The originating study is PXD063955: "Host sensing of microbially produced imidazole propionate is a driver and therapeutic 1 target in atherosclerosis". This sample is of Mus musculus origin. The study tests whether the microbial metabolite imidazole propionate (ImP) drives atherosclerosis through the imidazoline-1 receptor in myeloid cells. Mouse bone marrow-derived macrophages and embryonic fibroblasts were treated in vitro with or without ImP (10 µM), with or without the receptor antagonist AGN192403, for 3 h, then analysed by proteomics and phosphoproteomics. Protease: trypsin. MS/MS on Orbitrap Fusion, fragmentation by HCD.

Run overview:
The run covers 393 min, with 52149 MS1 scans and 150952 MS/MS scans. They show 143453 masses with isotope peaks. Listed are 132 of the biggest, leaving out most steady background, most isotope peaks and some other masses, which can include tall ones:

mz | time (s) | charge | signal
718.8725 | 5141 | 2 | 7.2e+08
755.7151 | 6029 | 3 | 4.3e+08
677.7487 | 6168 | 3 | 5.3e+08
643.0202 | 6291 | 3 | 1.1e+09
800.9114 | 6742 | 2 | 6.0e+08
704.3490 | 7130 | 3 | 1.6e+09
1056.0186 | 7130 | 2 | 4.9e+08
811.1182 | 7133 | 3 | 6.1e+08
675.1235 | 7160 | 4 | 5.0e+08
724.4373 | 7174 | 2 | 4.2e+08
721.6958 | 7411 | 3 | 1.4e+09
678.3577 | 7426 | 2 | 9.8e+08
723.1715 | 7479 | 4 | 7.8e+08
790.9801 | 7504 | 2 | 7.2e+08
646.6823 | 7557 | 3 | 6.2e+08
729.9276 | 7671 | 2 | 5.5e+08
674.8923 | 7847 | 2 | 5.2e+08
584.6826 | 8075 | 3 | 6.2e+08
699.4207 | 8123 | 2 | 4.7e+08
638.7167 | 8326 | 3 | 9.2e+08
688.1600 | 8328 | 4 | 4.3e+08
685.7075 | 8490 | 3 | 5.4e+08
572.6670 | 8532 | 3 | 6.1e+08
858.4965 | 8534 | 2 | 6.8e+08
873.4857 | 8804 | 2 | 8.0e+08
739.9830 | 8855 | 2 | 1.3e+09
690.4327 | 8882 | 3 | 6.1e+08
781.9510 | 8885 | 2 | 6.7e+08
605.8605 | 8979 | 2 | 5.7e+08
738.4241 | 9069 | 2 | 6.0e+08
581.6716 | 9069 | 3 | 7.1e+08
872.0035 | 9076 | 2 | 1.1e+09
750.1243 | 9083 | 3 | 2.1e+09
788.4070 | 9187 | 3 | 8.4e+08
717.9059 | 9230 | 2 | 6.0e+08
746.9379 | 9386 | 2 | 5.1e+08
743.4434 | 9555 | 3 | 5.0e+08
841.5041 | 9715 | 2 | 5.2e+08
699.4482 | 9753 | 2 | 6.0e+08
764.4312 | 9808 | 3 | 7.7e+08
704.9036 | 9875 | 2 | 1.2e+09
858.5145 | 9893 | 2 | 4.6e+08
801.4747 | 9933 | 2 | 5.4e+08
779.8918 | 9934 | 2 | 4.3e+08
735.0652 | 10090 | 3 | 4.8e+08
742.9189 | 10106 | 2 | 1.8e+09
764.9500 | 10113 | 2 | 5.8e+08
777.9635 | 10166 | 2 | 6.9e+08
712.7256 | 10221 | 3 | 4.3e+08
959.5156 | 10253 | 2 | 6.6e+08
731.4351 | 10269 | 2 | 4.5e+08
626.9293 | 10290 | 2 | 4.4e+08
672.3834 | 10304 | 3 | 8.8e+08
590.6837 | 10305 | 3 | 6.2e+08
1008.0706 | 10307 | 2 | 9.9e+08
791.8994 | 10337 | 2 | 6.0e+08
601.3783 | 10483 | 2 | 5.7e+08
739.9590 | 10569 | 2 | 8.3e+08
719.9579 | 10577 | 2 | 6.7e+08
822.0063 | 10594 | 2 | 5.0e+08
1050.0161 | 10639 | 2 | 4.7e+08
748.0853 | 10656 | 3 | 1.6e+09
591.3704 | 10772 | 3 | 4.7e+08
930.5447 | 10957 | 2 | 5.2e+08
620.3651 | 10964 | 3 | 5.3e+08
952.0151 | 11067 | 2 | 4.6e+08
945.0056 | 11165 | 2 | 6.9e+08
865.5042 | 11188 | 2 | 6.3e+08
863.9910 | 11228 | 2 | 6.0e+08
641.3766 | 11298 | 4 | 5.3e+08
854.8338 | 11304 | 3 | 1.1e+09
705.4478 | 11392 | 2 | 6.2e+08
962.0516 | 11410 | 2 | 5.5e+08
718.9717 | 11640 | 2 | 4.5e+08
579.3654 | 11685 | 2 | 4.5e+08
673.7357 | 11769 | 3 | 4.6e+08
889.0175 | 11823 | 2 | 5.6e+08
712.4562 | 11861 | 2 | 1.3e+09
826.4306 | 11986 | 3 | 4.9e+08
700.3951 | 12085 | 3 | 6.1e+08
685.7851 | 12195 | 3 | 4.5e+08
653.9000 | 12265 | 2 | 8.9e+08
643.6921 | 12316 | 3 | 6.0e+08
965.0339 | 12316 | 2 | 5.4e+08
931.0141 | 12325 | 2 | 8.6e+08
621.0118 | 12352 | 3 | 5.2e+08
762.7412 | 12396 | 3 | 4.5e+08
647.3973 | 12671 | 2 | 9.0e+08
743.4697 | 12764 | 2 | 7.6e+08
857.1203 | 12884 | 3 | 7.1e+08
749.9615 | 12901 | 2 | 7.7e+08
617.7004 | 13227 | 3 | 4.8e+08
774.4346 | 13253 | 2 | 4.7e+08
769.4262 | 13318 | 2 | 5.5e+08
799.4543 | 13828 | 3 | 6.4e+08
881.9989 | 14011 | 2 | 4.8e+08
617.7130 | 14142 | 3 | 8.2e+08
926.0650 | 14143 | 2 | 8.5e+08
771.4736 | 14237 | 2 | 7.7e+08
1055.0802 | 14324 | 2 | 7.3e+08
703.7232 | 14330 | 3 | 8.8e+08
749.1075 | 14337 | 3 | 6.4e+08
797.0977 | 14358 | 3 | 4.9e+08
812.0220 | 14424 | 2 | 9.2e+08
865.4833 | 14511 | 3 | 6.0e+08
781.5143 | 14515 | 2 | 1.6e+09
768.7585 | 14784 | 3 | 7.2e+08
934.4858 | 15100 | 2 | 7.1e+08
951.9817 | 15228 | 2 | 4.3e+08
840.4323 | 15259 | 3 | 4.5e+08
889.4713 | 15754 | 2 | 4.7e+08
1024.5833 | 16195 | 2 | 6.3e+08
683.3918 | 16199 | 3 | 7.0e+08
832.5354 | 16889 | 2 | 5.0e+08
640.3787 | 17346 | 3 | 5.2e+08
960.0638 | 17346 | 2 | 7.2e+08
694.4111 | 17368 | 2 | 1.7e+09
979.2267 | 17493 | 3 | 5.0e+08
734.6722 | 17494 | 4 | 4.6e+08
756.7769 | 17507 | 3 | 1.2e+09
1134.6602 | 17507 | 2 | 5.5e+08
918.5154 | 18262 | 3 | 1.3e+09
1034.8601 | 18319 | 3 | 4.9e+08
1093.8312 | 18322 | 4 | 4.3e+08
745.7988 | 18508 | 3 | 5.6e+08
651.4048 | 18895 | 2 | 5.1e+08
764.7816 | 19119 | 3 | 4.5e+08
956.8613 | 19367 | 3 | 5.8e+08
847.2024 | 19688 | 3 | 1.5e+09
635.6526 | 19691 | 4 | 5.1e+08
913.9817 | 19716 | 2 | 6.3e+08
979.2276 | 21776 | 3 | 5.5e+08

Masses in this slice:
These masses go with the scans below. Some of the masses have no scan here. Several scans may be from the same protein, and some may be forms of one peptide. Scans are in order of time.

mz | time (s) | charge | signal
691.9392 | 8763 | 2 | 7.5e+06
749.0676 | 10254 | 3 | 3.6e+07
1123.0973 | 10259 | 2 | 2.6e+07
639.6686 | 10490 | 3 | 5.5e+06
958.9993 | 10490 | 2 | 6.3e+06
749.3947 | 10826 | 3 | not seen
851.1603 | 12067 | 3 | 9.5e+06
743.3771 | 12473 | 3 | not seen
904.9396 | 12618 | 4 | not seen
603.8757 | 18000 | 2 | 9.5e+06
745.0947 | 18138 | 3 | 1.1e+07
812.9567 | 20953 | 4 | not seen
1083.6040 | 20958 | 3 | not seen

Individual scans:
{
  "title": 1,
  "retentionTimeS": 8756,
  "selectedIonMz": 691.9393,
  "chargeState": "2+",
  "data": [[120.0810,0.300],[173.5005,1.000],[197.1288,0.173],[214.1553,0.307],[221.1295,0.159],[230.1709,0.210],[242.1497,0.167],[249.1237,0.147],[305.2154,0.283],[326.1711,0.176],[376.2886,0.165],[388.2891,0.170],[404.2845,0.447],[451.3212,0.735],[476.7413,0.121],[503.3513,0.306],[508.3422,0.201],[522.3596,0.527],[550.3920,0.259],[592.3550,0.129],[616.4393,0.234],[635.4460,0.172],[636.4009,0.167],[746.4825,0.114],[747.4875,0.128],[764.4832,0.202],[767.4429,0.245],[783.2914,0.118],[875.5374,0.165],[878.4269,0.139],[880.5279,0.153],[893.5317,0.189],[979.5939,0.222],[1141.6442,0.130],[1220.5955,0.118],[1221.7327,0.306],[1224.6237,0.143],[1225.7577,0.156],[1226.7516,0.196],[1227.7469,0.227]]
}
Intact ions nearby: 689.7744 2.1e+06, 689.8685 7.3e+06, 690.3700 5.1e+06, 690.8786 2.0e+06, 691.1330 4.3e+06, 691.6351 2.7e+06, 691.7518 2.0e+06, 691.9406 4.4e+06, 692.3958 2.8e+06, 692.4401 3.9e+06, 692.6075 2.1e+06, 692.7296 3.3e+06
Explained peaks: whole tag = 305.22, a(1) = 376.29, b(1) = 404.28, y(1) = 451.32, b(2) = 503.35, y(2) = 508.34, b(3) = 616.44, y(4) = 636.40, y(5) = 767.44, b(6) = 875.54, y(6) = 880.53, y(7) = 979.59
Shortlist:
  (+304.21)-VVIMGAGK(+304.21) (0.99)
From: Neutral alpha-glucosidase AB (Ganab, Q8BHN3)

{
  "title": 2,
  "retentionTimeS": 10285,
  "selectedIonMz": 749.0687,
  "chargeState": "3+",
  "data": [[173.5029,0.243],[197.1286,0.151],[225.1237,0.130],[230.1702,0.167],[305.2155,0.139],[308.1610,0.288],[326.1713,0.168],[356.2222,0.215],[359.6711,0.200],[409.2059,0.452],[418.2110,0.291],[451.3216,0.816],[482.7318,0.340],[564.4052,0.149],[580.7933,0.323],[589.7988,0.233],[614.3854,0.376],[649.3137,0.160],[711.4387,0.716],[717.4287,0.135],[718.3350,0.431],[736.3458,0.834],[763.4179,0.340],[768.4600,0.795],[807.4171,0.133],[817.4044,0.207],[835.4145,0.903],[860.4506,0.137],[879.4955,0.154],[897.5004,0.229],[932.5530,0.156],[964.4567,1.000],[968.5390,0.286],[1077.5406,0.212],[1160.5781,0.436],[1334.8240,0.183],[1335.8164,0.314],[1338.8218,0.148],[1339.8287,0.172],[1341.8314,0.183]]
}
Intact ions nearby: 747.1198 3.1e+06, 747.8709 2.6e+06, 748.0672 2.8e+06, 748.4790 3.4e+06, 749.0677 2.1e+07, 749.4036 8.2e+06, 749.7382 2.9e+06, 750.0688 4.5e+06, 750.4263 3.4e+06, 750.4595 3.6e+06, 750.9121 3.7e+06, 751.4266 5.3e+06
Explained peaks: whole tag = 305.22, y(3)^2 = 356.22, y(1) = 451.32, y(2) = 614.39, b(3) = 649.31, y(3) = 711.44, b(4)-H2O = 718.34, b(4) = 736.35, y(4) = 768.46, a(5) = 807.42, b(5)-H2O = 817.40, b(5) = 835.41, y(5)-H2O = 879.50, y(5) = 897.50, b(6) = 964.46, y(6) = 968.54, b(7) = 1077.54, b(8)-H2O = 1160.58
Shortlist:
  (+304.21)-DDNSVELTVAEGPYK(+304.21) (0.99)
From: Neutral alpha-glucosidase AB (Ganab, Q8BHN3)

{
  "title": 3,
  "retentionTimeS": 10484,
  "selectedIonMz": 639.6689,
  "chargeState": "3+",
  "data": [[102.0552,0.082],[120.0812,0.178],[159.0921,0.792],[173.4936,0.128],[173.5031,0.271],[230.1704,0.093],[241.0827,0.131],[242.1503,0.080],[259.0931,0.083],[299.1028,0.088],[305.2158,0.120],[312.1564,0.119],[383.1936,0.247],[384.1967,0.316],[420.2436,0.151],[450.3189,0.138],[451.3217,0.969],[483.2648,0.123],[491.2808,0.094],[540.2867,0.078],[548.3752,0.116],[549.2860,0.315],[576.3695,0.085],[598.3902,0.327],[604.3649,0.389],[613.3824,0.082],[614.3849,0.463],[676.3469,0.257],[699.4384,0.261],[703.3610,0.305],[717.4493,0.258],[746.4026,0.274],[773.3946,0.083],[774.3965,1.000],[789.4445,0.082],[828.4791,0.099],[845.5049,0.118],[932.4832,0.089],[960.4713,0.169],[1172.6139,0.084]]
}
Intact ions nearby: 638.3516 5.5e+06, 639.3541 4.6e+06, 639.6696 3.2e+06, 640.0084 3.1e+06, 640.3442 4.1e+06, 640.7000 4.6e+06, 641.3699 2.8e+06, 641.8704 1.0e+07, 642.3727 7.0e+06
Explained peaks: imm E = 102.06, imm F = 120.08, imm W = 159.09, int EE-H2O = 241.08, int EE = 259.09, whole tag = 305.22, b(1) = 420.24, y(1) = 451.32, b(2) = 549.29, y(2) = 598.39, y(9)-NH3^2 = 676.35, y(3) = 699.44, b(4) = 703.36, a(5) = 746.40, b(5) = 774.40, y(4) = 828.48, a(6) = 932.48, b(6) = 960.47
Shortlist:
  (+304.21)-DEPGAWEETFK(+304.21) (0.99)
From: Neutral alpha-glucosidase AB (Ganab, Q8BHN3)

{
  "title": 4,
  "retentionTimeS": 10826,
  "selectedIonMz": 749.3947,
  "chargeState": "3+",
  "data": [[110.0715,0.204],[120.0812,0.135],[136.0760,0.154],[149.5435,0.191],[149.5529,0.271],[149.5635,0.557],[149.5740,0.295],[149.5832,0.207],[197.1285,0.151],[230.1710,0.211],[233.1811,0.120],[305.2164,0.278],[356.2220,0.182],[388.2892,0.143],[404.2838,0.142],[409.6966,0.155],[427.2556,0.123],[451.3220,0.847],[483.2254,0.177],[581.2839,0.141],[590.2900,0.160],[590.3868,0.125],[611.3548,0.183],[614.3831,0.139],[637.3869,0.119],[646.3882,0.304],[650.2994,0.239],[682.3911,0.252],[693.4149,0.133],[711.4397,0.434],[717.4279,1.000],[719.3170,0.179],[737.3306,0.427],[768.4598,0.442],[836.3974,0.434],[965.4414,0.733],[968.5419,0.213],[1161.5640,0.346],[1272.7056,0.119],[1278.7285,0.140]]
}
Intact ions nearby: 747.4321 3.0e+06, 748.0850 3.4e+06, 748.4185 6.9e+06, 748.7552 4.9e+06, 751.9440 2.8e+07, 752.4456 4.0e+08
Relative to scan 2, the neutral mass is about 0.98 Da heavier. Shared peaks include that scan's y(1), y(2), y(3), y(3)^2, y(4) and y(6). Shifted by that mass: that scan's b(3) to 650.30, b(4) to 737.33, b(5) to 836.40, b(6) to 965.44.
Explained peaks: imm Y = 136.08, whole tag = 305.22, y(3)^2 = 356.22, y(1) = 451.32, y(2) = 614.38, b(3) = 650.30, y(3) = 711.44, b(4)-H2O = 719.32, b(4) = 737.33, y(4) = 768.46, b(5) = 836.40, b(6) = 965.44, y(6) = 968.54, b(8)-H2O = 1161.56
Shortlist:
  (+304.21)-DDN(+0.98)SVELTVAEGPYK(+304.21) (0.95)
From: Neutral alpha-glucosidase AB (Ganab, Q8BHN3)

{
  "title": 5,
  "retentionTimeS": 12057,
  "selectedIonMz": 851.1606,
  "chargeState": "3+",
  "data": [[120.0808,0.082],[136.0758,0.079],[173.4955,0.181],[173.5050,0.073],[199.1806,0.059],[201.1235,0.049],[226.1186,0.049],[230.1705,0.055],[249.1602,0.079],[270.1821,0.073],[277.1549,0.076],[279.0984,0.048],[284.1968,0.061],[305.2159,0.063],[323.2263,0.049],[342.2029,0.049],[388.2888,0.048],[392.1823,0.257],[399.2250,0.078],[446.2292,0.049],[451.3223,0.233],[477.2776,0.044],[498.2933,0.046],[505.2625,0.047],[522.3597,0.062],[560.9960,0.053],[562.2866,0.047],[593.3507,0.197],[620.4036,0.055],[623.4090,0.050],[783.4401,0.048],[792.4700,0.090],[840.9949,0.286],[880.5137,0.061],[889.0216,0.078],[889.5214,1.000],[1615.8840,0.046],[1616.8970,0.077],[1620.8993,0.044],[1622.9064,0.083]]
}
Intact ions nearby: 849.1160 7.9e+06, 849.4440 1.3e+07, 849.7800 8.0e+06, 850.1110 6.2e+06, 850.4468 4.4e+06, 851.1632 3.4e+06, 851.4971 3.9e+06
Explained peaks: imm Y = 136.08, int PGA = 226.12, a(2) = 249.16, int LGV = 270.18, b(2) = 277.15, int YD = 279.10, int ILG = 284.20, whole tag = 305.22, int DIL = 342.20, b(3) = 392.18, int DILG = 399.23, y(1) = 451.32, b(4) = 505.26, y(5)^2 = 620.40, y(9)^2 = 792.47, y(10)^2 = 840.99, y(11)-H2O^2 = 880.51, y(11)^2 = 889.52
Shortlist:
  LYDILGVPPGASENELK(+304.21)K(+304.21) (0.90)
From: DnaJ homolog subfamily A member 2 (Dnaja2, Q9QYJ0)

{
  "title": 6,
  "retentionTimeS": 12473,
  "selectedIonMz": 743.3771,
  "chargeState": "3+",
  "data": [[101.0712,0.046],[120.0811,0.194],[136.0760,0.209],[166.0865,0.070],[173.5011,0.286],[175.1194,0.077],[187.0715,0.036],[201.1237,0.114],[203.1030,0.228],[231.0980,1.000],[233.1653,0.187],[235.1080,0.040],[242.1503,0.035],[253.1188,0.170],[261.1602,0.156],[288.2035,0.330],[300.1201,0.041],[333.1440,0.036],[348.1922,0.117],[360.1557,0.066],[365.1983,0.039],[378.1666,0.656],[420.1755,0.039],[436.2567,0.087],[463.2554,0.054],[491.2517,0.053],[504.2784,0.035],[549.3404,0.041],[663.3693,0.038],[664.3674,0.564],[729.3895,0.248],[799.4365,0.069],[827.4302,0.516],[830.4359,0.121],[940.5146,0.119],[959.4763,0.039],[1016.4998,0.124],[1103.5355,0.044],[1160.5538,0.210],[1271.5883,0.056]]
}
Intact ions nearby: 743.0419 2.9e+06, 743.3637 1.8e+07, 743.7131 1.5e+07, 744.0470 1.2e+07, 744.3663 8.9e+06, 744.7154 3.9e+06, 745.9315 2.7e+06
Explained peaks: imm Q = 101.07, imm Y = 136.08, y(1) = 175.12, int GE = 187.07, int ET-CO = 203.10, int ET = 231.10, int LQ = 242.15, y(2) = 288.20, y(6)^2 = 365.20, b(1) = 436.26, y(4) = 504.28, b(2) = 549.34, b(3) = 664.37, y(6) = 729.39, a(4) = 799.44, b(4) = 827.43, y(7) = 830.44, b(5) = 940.51, y(8) = 959.48, y(9) = 1016.50, y(10) = 1103.54, y(11) = 1160.55, y(12)-NH3 = 1271.59
Shortlist:
  (+304.21)-MLDYLQGSGETPQTDIR (0.99)
From: Neutral alpha-glucosidase AB (Ganab, Q8BHN3)

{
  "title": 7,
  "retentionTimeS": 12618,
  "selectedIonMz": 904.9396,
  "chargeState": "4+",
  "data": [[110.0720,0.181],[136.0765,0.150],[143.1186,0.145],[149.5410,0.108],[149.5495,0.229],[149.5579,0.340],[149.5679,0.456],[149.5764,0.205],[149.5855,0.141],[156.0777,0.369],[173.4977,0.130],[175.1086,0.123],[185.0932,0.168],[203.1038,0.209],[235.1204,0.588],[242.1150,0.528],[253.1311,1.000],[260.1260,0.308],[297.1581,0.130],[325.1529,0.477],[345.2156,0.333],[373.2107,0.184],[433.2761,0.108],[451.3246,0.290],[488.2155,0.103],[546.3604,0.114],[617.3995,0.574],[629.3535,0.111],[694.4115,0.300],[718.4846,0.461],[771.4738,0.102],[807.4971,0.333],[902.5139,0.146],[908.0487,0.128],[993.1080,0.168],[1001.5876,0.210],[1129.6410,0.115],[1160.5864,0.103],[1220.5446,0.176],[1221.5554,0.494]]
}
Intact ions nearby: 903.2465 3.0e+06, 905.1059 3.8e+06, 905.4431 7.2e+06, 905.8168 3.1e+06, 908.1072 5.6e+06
Explained peaks: b(1) = 433.28, y(1) = 451.32, b(2) = 546.36, b(3) = 617.40, y(3) = 694.41, b(5) = 771.47, y(4) = 807.50, b(6) = 902.51, b(7) = 1001.59, b(8) = 1129.64
Shortlist:
  (+304.21)-QLAPGMVQQMQSVC(+57.02)SDC(+57.02)NGEGEVINEK(+304.21) (0.90)
From: DnaJ homolog subfamily A member 2 (Dnaja2, Q9QYJ0)

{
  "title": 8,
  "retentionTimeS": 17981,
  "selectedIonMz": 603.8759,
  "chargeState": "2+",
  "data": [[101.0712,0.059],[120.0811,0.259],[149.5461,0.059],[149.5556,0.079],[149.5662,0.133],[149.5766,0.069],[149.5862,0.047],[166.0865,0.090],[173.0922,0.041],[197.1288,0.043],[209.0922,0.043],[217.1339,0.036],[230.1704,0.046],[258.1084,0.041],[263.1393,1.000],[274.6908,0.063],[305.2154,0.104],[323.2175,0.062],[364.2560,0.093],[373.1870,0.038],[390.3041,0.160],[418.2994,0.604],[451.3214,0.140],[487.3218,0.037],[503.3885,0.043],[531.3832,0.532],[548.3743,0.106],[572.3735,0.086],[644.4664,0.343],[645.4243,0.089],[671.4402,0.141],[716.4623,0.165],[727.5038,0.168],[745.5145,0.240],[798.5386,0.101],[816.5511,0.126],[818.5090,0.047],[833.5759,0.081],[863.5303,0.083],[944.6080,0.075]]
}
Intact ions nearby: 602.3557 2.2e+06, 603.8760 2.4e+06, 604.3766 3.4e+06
Explained peaks: imm Q = 101.07, imm F = 120.08, y(1) = 166.09, int TA = 173.09, y(2) = 263.14, whole tag = 305.22, y(3)-H2O = 373.19, a(1) = 390.30, b(1) = 418.30, a(2) = 503.39, b(2) = 531.38, b(3) = 644.47, b(4)-H2O = 727.50, b(4) = 745.51, b(5)-H2O = 798.54, b(5) = 816.55, b(6) = 944.61
Shortlist:
  (+304.21)-IILTAQPF (0.99)
From: Neutral alpha-glucosidase AB (Ganab, Q8BHN3)

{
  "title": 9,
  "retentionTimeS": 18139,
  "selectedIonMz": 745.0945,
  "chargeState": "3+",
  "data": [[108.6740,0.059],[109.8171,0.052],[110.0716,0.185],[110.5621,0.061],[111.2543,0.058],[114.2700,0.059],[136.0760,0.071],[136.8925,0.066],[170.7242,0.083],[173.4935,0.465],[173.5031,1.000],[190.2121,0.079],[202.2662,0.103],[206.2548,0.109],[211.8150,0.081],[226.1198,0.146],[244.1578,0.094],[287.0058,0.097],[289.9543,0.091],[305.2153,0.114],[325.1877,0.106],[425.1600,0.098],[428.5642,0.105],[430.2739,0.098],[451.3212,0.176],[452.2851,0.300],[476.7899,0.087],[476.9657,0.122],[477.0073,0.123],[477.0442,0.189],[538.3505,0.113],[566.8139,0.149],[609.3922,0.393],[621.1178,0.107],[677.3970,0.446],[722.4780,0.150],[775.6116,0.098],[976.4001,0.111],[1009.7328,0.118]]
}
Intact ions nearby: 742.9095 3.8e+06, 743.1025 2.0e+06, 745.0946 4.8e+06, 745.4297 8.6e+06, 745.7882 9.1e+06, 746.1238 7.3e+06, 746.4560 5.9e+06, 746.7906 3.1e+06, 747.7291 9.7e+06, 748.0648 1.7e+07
Explained peaks: imm H = 110.07, whole tag = 305.22, int PLN = 325.19, y(5)^2 = 430.27, y(1) = 451.32, b(1) = 452.29, y(2) = 538.35, y(3) = 609.39, b(3) = 677.40, y(4) = 722.48
Shortlist:
  (+304.21)-FPQPLNMLEHLASK(+304.21) (0.99)
From: Neutral alpha-glucosidase AB (Ganab, Q8BHN3)

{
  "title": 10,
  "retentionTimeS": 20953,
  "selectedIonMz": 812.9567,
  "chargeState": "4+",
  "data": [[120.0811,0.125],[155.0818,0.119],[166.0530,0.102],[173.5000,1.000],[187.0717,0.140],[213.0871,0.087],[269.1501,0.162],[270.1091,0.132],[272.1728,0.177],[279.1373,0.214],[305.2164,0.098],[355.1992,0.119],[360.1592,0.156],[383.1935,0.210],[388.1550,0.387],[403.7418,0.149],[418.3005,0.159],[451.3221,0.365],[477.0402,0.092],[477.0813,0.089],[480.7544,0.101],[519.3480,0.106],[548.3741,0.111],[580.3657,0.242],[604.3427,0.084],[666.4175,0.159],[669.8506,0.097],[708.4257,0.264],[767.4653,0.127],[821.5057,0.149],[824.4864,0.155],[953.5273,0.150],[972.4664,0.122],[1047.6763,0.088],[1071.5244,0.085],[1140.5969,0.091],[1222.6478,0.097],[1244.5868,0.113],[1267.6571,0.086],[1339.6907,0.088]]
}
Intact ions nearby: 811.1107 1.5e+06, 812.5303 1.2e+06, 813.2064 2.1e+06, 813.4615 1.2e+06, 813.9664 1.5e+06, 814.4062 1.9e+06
Explained peaks: imm F = 120.08, int PGD = 270.11, whole tag = 305.22, int PGVE = 383.19, b(1) = 418.30, y(1) = 451.32, b(2) = 519.35, y(2) = 580.37, b(3) = 666.42, y(3) = 708.43, b(4) = 767.47, y(4) = 821.51, b(5) = 824.49, b(6) = 953.53, y(6) = 1047.68, b(9) = 1267.66
Shortlist:
  (+304.21)-ITFTGEADQAPGVEPGDIVLLLQEK(+304.21) (0.99)
From: DnaJ homolog subfamily A member 2 (Dnaja2, Q9QYJ0)

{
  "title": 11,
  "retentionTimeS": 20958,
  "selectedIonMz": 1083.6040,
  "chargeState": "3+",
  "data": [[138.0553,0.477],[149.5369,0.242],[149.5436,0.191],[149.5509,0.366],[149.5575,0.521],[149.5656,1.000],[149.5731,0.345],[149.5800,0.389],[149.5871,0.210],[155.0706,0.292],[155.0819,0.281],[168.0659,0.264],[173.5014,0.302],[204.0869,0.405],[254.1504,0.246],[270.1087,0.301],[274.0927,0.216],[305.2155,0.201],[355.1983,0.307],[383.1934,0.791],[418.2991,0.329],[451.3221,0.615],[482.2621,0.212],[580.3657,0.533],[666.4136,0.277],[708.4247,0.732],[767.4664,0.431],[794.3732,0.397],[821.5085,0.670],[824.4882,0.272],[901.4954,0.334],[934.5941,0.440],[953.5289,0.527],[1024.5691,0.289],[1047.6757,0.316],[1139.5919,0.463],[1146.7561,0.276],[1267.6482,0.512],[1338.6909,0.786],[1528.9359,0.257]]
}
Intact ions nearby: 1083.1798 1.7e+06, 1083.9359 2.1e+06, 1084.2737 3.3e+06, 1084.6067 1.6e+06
Same neutral mass as scan 10, in a different charge state and at about the same time. Recurring here: scan 10's b(5), b(6), b(9), y(1), y(2), y(3), y(4) and y(6).
Explained peaks: int PG = 155.08, int PGV = 254.15, int PGD = 270.11, whole tag = 305.22, int PGVE = 383.19, b(1) = 418.30, y(1) = 451.32, int PGDIV = 482.26, y(2) = 580.37, b(3) = 666.41, y(3) = 708.42, b(4) = 767.47, y(4) = 821.51, b(5) = 824.49, y(5) = 934.59, b(6) = 953.53, b(7) = 1024.57, y(6) = 1047.68, b(8) = 1139.59, y(7) = 1146.76, b(9) = 1267.65, b(10) = 1338.69, y(11) = 1528.94
Shortlist:
  (+304.21)-ITFTGEADQAPGVEPGDIVLLLQEK(+304.21) (0.99)
From: DnaJ homolog subfamily A member 2 (Dnaja2, Q9QYJ0)

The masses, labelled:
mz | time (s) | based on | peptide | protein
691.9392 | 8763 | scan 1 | (+304.21)-VVIMGAGK(+304.21) | Ganab
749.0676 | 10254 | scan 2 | (+304.21)-DDNSVELTVAEGPYK(+304.21) | Ganab
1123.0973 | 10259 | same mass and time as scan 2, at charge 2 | (+304.21)-DDNSVELTVAEGPYK(+304.21) | Ganab
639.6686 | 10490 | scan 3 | (+304.21)-DEPGAWEETFK(+304.21) | Ganab
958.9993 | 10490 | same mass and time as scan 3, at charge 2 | (+304.21)-DEPGAWEETFK(+304.21) | Ganab
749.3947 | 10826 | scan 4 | (+304.21)-DDN(+0.98)SVELTVAEGPYK(+304.21) | Ganab
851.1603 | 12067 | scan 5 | LYDILGVPPGASENELK(+304.21)K(+304.21) | Dnaja2
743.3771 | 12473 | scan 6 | (+304.21)-MLDYLQGSGETPQTDIR | Ganab
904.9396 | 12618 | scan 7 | (+304.21)-QLAPGMVQQMQSVC(+57.02)SDC(+57.02)NGEGEVINEK(+304.21) | Dnaja2
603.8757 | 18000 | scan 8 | (+304.21)-IILTAQPF | Ganab
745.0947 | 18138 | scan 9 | (+304.21)-FPQPLNMLEHLASK(+304.21) | Ganab
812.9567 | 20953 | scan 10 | (+304.21)-ITFTGEADQAPGVEPGDIVLLLQEK(+304.21) | Dnaja2
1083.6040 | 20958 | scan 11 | (+304.21)-ITFTGEADQAPGVEPGDIVLLLQEK(+304.21) | Dnaja2

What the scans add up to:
- Scans 1, 2, 3, 4, 6, 8 and 9: 6 peptides of Neutral alpha-glucosidase AB (Ganab, Q8BHN3). These scans cover residues 134-156, 221-231, 338-354, 446-459 and 892-899 of its 944 residues.
- Scans 5, 7, 10 and 11: 3 peptides of DnaJ homolog subfamily A member 2 (Dnaja2, Q9QYJ0). These scans cover residues 9-26, 173-199 and 231-255 of its 412 residues.